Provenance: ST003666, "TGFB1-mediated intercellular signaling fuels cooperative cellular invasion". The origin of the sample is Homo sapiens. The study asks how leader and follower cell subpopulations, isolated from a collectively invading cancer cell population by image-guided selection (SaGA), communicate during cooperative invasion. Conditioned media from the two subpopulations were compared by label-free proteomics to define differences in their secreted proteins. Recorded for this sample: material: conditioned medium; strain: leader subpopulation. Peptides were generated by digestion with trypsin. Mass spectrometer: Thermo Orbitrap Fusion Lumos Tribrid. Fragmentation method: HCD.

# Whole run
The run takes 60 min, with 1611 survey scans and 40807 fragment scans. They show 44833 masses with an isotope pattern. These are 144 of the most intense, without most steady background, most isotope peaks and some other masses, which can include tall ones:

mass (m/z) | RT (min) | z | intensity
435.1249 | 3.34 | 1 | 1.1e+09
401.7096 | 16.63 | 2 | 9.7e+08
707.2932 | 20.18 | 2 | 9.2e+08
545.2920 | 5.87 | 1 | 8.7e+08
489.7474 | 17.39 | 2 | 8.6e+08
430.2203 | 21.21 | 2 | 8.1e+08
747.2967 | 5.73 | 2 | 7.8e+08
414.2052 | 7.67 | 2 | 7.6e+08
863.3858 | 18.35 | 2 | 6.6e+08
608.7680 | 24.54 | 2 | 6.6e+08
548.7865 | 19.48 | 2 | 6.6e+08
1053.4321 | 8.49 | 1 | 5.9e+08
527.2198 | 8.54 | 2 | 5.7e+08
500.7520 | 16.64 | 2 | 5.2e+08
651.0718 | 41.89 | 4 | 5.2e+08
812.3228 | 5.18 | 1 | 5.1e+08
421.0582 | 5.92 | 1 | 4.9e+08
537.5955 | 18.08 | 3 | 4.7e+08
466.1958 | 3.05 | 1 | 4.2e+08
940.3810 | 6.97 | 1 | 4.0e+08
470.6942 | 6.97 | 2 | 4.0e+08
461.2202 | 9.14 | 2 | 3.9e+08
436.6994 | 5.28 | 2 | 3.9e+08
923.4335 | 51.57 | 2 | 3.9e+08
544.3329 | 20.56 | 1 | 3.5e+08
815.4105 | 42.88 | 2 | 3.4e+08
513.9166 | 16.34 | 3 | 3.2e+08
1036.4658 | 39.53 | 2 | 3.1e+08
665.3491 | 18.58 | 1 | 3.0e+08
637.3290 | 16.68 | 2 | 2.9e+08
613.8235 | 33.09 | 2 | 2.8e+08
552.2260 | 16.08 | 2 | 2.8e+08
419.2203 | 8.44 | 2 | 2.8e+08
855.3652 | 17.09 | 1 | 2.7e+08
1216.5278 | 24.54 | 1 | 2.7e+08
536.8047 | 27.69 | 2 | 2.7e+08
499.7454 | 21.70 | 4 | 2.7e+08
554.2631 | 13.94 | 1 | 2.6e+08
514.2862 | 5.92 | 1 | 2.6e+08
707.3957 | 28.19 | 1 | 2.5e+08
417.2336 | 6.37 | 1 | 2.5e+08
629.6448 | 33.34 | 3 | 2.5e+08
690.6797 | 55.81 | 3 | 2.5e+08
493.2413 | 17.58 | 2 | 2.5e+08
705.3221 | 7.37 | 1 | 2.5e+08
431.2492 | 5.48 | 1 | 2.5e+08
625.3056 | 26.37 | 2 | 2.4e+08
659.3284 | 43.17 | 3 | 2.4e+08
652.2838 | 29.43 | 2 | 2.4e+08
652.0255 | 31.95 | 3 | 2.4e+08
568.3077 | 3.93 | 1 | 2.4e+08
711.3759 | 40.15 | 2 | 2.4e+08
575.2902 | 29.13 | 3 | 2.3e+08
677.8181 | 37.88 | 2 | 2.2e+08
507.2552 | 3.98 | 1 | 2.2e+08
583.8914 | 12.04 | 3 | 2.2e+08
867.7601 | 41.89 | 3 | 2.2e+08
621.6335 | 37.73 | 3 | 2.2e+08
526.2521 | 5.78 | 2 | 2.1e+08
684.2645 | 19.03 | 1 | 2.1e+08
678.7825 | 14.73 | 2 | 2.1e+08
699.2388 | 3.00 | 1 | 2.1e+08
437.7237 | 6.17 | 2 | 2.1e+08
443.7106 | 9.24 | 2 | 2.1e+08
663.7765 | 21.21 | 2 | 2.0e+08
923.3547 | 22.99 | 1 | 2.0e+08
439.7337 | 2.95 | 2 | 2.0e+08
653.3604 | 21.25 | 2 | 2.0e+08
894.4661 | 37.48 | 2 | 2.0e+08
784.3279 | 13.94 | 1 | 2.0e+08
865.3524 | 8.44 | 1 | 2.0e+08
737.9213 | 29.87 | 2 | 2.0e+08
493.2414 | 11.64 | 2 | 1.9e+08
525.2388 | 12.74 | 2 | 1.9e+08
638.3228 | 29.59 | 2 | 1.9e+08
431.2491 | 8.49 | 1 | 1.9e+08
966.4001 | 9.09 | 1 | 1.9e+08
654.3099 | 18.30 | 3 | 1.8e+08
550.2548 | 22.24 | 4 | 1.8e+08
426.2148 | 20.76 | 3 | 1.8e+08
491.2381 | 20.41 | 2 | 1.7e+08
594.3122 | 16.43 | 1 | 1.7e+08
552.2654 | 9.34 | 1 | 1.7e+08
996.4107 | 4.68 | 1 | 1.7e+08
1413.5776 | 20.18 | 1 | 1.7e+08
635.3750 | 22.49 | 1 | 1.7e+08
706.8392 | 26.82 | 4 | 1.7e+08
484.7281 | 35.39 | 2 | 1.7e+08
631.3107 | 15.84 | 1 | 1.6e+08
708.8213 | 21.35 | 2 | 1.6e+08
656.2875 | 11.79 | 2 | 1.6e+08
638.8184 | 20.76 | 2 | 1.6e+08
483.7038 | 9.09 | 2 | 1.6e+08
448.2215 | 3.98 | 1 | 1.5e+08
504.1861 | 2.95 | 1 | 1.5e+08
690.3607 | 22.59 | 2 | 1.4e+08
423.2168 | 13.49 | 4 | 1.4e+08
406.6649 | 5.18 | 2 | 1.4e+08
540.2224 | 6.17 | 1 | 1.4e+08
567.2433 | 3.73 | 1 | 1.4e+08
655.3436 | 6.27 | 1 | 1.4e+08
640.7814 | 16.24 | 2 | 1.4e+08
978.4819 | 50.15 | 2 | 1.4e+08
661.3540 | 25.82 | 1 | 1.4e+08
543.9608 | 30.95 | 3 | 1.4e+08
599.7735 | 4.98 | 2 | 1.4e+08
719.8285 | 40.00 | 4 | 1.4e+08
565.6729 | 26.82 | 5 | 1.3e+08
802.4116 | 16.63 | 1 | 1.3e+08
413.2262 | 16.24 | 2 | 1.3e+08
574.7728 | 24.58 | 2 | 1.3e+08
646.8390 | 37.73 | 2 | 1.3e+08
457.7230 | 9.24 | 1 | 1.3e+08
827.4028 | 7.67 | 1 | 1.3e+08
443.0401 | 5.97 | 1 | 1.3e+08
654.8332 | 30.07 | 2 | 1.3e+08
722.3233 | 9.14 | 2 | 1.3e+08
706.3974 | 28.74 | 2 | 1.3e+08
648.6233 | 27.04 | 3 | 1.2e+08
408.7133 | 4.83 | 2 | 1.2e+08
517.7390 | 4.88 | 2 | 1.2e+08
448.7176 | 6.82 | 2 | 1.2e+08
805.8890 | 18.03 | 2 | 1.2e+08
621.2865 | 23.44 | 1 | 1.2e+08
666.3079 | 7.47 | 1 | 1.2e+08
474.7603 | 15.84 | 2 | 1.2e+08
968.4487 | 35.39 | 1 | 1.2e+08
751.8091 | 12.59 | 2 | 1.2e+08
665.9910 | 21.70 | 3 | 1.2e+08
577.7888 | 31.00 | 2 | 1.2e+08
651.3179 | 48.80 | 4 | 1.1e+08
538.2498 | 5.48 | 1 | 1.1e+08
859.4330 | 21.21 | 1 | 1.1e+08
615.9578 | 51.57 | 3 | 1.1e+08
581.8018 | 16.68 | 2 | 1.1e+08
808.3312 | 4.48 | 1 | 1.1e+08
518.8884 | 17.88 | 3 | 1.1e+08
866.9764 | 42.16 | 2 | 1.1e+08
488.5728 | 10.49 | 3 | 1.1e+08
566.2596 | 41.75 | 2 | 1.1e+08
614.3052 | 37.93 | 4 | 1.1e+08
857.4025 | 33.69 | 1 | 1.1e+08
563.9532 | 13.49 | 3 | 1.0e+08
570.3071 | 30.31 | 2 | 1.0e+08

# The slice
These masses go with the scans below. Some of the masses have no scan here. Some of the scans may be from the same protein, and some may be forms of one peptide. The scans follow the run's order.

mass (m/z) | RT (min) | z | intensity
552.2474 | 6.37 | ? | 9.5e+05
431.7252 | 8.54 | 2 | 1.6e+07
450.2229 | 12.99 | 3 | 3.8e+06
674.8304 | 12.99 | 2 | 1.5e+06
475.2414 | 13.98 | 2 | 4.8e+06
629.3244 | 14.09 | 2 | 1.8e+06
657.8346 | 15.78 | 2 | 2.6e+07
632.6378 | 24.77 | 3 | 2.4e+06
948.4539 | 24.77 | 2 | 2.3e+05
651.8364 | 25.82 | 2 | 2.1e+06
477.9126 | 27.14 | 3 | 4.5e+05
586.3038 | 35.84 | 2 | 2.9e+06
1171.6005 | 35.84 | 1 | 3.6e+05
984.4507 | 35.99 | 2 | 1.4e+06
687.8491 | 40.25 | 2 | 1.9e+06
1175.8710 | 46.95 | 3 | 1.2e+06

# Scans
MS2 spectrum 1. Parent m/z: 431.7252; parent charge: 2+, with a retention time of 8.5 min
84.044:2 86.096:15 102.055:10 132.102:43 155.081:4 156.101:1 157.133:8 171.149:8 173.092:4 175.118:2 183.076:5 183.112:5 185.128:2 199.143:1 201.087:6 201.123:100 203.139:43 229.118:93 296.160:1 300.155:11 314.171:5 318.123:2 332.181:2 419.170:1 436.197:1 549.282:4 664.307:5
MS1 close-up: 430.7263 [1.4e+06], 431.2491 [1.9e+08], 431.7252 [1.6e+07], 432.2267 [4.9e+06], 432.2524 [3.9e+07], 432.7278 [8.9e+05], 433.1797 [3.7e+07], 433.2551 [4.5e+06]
Candidates:
* VVDLTC(+57.02)R 65%
Explained peaks: y1 at 175.118, y3 at 436.197, y4 at 549.282, y5 at 664.307, b2 at 199.143, b3 at 314.171, y2-NH3 at 318.123, y3-NH3 at 419.170, b3-H2O at 296.160, a2 at 171.149, immonium L/I at 86.096

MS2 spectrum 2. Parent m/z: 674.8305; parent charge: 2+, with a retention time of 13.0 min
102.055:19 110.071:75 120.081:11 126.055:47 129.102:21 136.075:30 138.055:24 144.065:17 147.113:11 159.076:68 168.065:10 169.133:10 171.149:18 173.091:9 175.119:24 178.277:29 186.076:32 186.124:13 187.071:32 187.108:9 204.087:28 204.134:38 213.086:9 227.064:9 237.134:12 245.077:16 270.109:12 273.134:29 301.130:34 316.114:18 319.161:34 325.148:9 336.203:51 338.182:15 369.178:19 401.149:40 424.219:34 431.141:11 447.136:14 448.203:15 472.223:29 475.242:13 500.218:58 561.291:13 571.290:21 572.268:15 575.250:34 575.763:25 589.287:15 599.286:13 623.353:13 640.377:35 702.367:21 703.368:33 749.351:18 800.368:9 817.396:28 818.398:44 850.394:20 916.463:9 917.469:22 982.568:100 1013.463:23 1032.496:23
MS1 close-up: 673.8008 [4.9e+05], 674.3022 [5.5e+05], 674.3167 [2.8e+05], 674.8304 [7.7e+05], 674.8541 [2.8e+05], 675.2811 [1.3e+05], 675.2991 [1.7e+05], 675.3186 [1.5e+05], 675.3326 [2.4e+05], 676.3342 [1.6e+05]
Candidates:
* VVHYTGMLEDGK 99%
Explained peaks: y1 at 147.113, y2 at 204.134, y3 at 319.161, y4 at 448.203, y5 at 561.291, y7 at 749.351, y8 at 850.394, y9 at 1013.463, y10++ at 575.763, b3 at 336.203, y1-H2O at 129.102, y2-H2O at 186.124, y2-NH3 at 187.108, a2 at 171.149, immonium E at 102.055, immonium H at 110.071, immonium Y at 136.075

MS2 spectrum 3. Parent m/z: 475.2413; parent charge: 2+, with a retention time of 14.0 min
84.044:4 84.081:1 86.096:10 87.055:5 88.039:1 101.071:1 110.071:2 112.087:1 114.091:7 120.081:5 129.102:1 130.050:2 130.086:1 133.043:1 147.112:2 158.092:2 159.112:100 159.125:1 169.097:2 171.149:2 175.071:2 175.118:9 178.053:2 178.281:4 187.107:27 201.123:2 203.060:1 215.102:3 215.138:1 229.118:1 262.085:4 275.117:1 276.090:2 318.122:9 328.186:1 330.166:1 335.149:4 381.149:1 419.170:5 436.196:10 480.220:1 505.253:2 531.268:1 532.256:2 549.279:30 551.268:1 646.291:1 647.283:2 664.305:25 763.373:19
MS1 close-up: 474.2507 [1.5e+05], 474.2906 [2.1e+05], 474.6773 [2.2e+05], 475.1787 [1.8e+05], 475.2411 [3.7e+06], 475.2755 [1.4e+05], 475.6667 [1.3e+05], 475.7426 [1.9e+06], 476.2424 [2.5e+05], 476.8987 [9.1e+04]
Candidates:
* SVVDLTC(+57.02)R 99%
Explained peaks: y1 at 175.118, y2 at 335.149, y3 at 436.196, y4 at 549.279, y5 at 664.305, y6 at 763.373, b2 at 187.107, y1-NH3 at 158.092, y2-NH3 at 318.122, y3-NH3 at 419.170, y4-H2O at 531.268, y4-NH3 at 532.256, y5-H2O at 646.291, y5-NH3 at 647.283, b2-H2O at 169.097, a2 at 159.112, internal DL-CO at 201.123, internal VD at 215.102, internal LT at 215.138, internal DL at 229.118, internal TC(+57.02) at 262.085, internal VDL at 328.186, internal DLT at 330.166, immonium L/I at 86.096, immonium D at 88.039, immonium R-NH3 at 112.087, immonium C(cam) at 133.043

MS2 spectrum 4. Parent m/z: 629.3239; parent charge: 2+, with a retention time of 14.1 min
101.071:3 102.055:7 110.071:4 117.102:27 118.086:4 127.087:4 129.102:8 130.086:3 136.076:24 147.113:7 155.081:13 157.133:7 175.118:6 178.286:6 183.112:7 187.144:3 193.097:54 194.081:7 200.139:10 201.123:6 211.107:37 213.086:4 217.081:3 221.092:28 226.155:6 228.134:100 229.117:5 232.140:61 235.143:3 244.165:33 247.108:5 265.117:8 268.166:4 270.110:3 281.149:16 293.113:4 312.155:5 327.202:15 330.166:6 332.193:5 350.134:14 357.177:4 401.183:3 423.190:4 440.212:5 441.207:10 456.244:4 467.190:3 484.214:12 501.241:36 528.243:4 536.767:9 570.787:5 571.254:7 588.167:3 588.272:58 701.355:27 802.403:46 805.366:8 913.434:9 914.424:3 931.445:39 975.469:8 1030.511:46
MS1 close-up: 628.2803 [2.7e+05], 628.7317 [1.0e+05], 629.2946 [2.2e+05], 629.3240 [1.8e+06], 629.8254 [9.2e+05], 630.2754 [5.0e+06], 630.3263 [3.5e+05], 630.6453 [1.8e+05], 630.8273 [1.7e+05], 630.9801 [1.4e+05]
Candidates:
* VQVETISPGDGR 99%
Explained peaks: y1 at 175.118, y2 at 232.140, y5 at 501.241, y6 at 588.272, y7 at 701.355, y8 at 802.403, y9 at 931.445, y10 at 1030.511, b2 at 228.134, b3 at 327.202, b4 at 456.244, y5-NH3 at 484.214, y9-H2O at 913.434, y9-NH3 at 914.424, y11-H2O++ at 570.787, b2-NH3 at 211.107, a2 at 200.139, internal PG-CO at 127.087, internal PG at 155.081, internal IS-H2O at 183.112, internal IS at 201.123, internal VE at 229.117, internal PGD at 270.110, internal VET-H2O at 312.155, internal VET at 330.166, internal QVE at 357.177, immonium Q at 101.071, immonium E at 102.055

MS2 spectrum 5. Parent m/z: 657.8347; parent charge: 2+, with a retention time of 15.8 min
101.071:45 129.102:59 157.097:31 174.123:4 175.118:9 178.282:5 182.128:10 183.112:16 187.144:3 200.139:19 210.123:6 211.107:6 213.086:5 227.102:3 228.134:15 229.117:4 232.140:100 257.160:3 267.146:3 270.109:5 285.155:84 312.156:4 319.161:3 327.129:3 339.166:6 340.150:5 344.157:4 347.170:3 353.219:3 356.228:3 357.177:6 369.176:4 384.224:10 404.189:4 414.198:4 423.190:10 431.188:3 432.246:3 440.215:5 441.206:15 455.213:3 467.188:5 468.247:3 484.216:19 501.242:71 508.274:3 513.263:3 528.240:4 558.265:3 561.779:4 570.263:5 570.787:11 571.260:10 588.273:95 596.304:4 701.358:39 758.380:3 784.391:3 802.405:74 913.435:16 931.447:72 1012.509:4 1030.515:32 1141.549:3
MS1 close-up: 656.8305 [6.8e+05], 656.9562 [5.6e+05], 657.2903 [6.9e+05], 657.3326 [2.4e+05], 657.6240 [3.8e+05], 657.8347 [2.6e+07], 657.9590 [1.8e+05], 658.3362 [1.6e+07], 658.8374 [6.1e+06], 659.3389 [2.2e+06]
Relative to scan 4, this peptide measures about 57.02 Da heavier. Shared peaks include that scan's y1, y2, y5, y6, y7, y8, y9 and y10. Moved by the same mass: scan 4's b2 to 285.155 (b3 here), b3 to 384.224 (b4 here), b4 to 513.263 (b5 here).
Candidates:
* GVQVETISPGDGR 99%
Explained peaks: y1 at 175.118, y2 at 232.140, y3 at 347.170, y4 at 404.189, y5 at 501.242, y6 at 588.273, y7 at 701.358, y8 at 802.405, y9 at 931.447, y10 at 1030.515, b2 at 157.097, b3 at 285.155, b4 at 384.224, b5 at 513.263, y5-NH3 at 484.216, y6-H2O at 570.263, y8-H2O at 784.391, y9-H2O at 913.435, y10-H2O at 1012.509, y11-NH3 at 1141.549, y11-H2O++ at 570.787, b3-H2O at 267.146, b6-H2O at 596.304, a2 at 129.102, a3 at 257.160, a4 at 356.228, internal VQ-CO at 200.139, internal VE-H2O at 211.107, internal VQ at 228.134, internal VE at 229.117, internal PGD at 270.109, internal PGDG at 327.129, internal QVE-H2O at 339.166, internal QVE at 357.177, immonium Q at 101.071

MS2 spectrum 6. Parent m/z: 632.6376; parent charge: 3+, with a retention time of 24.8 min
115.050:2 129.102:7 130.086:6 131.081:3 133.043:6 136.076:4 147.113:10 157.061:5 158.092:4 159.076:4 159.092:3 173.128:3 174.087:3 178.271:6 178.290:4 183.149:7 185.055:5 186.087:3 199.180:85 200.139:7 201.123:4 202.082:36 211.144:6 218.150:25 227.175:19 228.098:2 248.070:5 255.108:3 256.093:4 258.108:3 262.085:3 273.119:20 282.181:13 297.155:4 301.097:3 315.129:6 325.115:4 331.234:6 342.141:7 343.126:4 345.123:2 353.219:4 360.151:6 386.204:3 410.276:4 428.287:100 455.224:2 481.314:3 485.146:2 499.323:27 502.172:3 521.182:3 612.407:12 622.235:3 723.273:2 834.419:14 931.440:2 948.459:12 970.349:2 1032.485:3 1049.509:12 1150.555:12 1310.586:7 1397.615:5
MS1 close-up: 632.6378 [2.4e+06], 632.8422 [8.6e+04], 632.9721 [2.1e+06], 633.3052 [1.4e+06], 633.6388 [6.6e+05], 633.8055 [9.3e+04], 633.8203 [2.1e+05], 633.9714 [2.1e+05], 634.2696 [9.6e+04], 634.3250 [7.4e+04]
Candidates:
* IISNASC(+57.02)TTNC(+119.00)LAPLAK 90%
Explained peaks: y1 at 147.113, y2 at 218.150, y3 at 331.234, y4 at 428.287, y5 at 499.323, y6 at 612.407, y7 at 834.419, y9 at 1049.509, y10 at 1150.555, y11 at 1310.586, y12 at 1397.615, b2 at 227.175, y1-H2O at 129.102, y1-NH3 at 130.086, y2-H2O at 200.139, y2-NH3 at 201.123, y4-H2O at 410.276, y8-NH3 at 931.440, y9-NH3 at 1032.485, a2 at 199.180, p++ at 948.459, internal AS-CO at 131.081, internal NA-CO at 158.092, internal AS at 159.076, internal SN-CO at 174.087, internal PL-CO at 183.149, internal NA at 186.087, internal SN at 202.082, internal PL at 211.144, internal SC(+57.02) at 248.070, internal SNA-H2O at 255.108, internal C(+57.02)T at 262.085, internal SNA at 273.119, internal LAP at 282.181, internal APLA at 353.219, internal SNAS at 360.151, internal ISNA at 386.204, internal NC(+119.00)LA at 521.182, immonium C(cam) at 133.043

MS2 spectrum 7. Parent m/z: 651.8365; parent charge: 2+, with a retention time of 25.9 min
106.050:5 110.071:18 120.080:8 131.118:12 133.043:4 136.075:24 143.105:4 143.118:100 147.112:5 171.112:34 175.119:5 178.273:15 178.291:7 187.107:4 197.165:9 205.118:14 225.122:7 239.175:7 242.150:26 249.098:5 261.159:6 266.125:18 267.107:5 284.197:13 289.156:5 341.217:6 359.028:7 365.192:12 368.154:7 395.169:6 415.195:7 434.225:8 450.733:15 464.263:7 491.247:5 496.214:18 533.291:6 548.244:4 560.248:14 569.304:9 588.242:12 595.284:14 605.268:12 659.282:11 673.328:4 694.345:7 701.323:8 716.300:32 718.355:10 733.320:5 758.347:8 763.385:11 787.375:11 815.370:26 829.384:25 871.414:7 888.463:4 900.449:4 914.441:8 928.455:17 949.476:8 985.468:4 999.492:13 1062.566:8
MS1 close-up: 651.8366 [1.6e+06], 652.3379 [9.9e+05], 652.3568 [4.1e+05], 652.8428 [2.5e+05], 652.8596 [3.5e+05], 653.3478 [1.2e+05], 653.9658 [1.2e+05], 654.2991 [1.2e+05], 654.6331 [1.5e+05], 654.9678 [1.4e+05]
Candidates:
* GILGYTEHQVVS 99%
Explained peaks: y1 at 106.050, y2 at 205.118, y5 at 569.304, b2 at 171.112, b3 at 284.197, b4 at 341.217, b9 at 999.492, y2-H2O at 187.107, b9-H2O++ at 491.247, a2 at 143.118, internal HQV at 365.192, internal TEH at 368.154, internal EHQ at 395.169, internal HQVV at 464.263, internal TEHQ at 496.214, immonium H at 110.071, immonium Y at 136.075

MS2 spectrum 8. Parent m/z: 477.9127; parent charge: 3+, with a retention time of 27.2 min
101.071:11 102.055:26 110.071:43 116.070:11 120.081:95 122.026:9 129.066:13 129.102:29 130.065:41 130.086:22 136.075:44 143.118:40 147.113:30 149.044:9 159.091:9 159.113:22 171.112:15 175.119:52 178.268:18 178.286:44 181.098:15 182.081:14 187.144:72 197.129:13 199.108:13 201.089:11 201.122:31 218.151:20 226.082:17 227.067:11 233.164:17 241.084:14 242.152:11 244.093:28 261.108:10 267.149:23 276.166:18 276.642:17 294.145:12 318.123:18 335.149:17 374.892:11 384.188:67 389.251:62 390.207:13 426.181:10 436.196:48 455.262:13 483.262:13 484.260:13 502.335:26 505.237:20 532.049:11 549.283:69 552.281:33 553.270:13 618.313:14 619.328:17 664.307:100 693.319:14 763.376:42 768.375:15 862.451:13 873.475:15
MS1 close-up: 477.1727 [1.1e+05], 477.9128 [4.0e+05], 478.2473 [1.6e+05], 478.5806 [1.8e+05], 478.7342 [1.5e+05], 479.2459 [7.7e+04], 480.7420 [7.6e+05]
Compared with scan 3, this peptide measures about 482.25 Da heavier. The peaks in common include scan 3's y1, y2, y3, y4, y5 and y6.
Candidates:
* PTANVSVVDLTC(+57.02)R 99%
Explained peaks: y1 at 175.119, y2 at 335.149, y3 at 436.196, y4 at 549.283, y5 at 664.307, y6 at 763.376, y7 at 862.451, b2 at 199.108, b4 at 384.188, b5 at 483.262, y2-NH3 at 318.123, b2-H2O at 181.098, b6-H2O at 552.281, b6-NH3 at 553.270, a2 at 171.112, a3 at 242.152, a5 at 455.262

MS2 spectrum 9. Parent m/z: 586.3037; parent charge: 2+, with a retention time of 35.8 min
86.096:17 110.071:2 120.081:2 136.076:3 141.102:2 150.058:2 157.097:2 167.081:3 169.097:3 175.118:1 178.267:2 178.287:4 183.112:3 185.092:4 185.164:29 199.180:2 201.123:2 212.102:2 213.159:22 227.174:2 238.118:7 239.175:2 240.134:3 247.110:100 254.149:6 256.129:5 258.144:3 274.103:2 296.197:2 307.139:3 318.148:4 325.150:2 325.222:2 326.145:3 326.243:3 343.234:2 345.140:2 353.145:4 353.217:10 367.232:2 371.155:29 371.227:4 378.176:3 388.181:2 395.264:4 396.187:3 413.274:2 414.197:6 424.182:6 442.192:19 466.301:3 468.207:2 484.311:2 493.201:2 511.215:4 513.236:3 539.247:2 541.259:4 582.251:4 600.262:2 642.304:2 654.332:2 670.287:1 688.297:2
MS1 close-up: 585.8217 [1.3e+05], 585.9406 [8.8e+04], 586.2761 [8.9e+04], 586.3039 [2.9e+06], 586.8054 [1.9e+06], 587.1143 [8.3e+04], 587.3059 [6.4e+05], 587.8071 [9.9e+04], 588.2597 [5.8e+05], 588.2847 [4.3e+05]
Candidates:
* VIISAPSADAPM 99%
Explained peaks: y1 at 150.058, y2 at 247.110, y3 at 318.148, y7 at 688.297, b2 at 213.159, b3 at 326.243, b4 at 413.274, b5 at 484.311, y7-H2O at 670.287, b4-H2O at 395.264, b5-H2O at 466.301, a2 at 185.164, internal AP-CO at 141.102, internal PS-CO at 157.097, internal PS-H2O at 167.081, internal AP at 169.097, internal IS-H2O at 183.112, internal PS at 185.092, internal II-CO at 199.180, internal IS at 201.123, internal II at 227.174, internal SAP-H2O at 238.118, internal SAP at 256.129, internal SAD at 274.103, internal SADA at 345.140, internal PSAD at 371.155, internal PSADA at 442.192, internal PSADAP at 539.247, immonium L/I at 86.096

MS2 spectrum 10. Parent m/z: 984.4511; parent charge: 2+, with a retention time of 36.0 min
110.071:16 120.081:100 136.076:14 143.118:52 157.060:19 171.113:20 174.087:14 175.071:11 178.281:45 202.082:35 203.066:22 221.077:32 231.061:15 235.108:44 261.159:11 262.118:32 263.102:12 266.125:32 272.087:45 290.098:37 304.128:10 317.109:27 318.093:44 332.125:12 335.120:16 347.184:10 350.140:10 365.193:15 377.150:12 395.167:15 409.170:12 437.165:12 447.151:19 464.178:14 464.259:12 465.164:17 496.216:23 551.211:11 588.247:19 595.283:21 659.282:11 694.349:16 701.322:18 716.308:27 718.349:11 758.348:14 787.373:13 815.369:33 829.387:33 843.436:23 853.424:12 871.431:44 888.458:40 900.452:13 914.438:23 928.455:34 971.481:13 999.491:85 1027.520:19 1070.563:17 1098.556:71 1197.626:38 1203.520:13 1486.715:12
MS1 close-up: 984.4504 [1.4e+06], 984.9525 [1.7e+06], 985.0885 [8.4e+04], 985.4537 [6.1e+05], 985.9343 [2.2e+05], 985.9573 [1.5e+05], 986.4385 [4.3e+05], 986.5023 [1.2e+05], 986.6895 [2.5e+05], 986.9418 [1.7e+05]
Candidates:
* GILGYTEHQVVSSDFNSD 90%
Explained peaks: y2 at 221.077, y3 at 335.120, b2 at 171.113, b8 at 871.431, b9 at 999.491, b10 at 1098.556, b11 at 1197.626, b14 at 1486.715, y2-H2O at 203.066, y3-H2O at 317.109, y3-NH3 at 318.093, y4-H2O at 464.178, y4-NH3 at 465.164, b8-H2O at 853.424, a2 at 143.118, a8 at 843.436, a10 at 1070.563, internal SS-H2O at 157.060, internal NS-CO at 174.087, internal SS at 175.071, internal NS at 202.082, internal DF-CO at 235.108, internal FN at 262.118, internal DF at 263.102, internal HQ at 266.125, internal SSD-H2O at 272.087, internal SSD at 290.098, internal HQV at 365.193, internal EHQ at 395.167, internal SSDF at 437.165, internal HQVV at 464.259, internal TEHQ at 496.216, immonium H at 110.071, immonium F at 120.081, immonium Y at 136.076

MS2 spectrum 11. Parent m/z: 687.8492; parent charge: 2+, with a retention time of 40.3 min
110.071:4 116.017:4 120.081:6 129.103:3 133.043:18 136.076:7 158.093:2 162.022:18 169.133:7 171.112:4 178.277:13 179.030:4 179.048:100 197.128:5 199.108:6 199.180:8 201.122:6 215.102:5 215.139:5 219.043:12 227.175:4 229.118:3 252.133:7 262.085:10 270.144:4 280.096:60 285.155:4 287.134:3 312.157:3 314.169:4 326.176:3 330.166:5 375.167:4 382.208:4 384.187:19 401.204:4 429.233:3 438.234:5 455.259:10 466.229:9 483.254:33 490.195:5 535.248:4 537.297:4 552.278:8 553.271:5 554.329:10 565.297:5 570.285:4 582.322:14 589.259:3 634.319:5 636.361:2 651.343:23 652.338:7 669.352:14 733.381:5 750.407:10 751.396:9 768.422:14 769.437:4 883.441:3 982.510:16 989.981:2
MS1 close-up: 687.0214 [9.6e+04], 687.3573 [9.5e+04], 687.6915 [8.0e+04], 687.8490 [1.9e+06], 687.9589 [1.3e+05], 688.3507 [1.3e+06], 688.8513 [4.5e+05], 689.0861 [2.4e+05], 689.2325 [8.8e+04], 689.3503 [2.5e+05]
Candidates:
* VPTANVSVVDLTC(+57.02) 99%
Explained peaks: y1 at 179.048, y2 at 280.096, b2 at 197.128, b5 at 483.254, b6 at 582.322, b7 at 669.352, b8 at 768.422, b10 at 982.510, y2-H2O at 262.085, y3-H2O at 375.167, y4-H2O at 490.195, y5-H2O at 589.259, b5-NH3 at 466.229, b6-NH3 at 565.297, b7-H2O at 651.343, b7-NH3 at 652.338, b8-H2O at 750.407, b8-NH3 at 751.396, a2 at 169.133, a5 at 455.259, a6 at 554.329, internal PT-CO at 171.112, internal PT at 199.108, internal DL-CO at 201.122, internal VD at 215.102, internal LT at 215.139, internal DL at 229.118, internal PTA-H2O at 252.133, internal PTA at 270.144, internal ANV at 285.155, internal TAN at 287.134, internal DLT-H2O at 312.157, internal VVD at 314.169, internal DLT at 330.166, internal PTAN at 384.187, internal SVVD at 401.204, internal VDLT at 429.233, internal PTANVS at 570.285, immonium C(cam) at 133.043

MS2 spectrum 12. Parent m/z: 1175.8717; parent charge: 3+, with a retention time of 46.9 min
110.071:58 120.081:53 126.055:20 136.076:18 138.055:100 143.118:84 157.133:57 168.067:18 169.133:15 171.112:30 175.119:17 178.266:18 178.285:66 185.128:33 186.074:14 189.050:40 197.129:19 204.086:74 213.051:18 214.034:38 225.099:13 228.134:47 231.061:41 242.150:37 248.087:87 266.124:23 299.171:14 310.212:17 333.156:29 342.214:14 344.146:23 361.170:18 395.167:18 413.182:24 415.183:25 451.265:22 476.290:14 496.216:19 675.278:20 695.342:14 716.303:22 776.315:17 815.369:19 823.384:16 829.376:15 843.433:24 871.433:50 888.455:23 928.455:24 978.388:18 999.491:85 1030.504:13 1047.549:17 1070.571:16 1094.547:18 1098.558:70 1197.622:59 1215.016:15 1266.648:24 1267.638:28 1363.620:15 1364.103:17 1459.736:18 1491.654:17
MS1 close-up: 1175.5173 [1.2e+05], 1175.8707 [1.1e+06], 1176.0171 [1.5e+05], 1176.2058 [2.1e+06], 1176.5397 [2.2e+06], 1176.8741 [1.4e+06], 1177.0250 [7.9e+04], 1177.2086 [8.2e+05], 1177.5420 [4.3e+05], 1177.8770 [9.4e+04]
Compared with scan 10, the neutral mass is about 1557.71 Da heavier. Shared peaks include scan 10's b2, b8, b9, b10 and b11.
Candidates:
* GILGYTEHQVVSSDFNSDTHSSTFDAGAGIALND 60%
Explained peaks: y2 at 248.087, y3 at 361.170, b2 at 171.112, b8 at 871.433, b9 at 999.491, b10 at 1098.558, b11 at 1197.622, y2-NH3 at 231.061, y3-NH3 at 344.146, y4-NH3 at 415.183, b12-H2O at 1266.648, b12-NH3 at 1267.638, a2 at 143.118, a8 at 843.433, internal AGI at 242.150, internal ALN at 299.171, internal EHQ at 395.167, internal TEHQ at 496.216, immonium H at 110.071, immonium F at 120.081, immonium Y at 136.076

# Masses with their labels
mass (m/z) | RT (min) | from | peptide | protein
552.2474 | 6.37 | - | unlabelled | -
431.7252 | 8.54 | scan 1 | VVDLTC(+57.02)R (uncertain) | GAPDH (or a close relative), if the peptide is right
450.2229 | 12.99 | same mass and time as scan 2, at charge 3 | VVHYTGMLEDGK | FKBP1A
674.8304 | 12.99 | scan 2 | VVHYTGMLEDGK | FKBP1A
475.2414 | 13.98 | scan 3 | SVVDLTC(+57.02)R | GAPDH (or a close relative)
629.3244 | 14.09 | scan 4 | VQVETISPGDGR | FKBP1A
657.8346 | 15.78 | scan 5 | GVQVETISPGDGR | FKBP1A
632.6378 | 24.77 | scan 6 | IISNASC(+57.02)TTNC(+119.00)LAPLAK | GAPDH
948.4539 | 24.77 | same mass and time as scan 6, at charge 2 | IISNASC(+57.02)TTNC(+119.00)LAPLAK | GAPDH
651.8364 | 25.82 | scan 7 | GILGYTEHQVVS | GAPDH
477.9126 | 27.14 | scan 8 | PTANVSVVDLTC(+57.02)R | GAPDH
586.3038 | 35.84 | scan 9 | VIISAPSADAPM | GAPDH
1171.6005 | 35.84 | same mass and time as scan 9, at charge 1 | VIISAPSADAPM | GAPDH
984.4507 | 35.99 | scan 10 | GILGYTEHQVVSSDFNSD | GAPDH
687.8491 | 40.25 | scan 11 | VPTANVSVVDLTC(+57.02) | GAPDH
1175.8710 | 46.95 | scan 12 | GILGYTEHQVVSSDFNSDTHSSTFDAGAGIALND (uncertain) | GAPDH, if the peptide is right

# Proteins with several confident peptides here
- Scans 2, 4 and 5: 3 peptides of Peptidyl-prolyl cis-trans isomerase FKBP1A (FKBP1A, P62942). These scans cover residues 2-14 and 24-35 of its 108 residues.
- Scans 3, 6, 7, 8, 9, 10 and 11: 7 peptides of Glyceraldehyde-3-phosphate dehydrogenase (GAPDH, P04406). These scans cover residues 119-130, 146-162, 235-248 and 272-289 of its 335 residues. 1 of the peptides could also come from a close relative. Scans 1 and 12 may belong here too.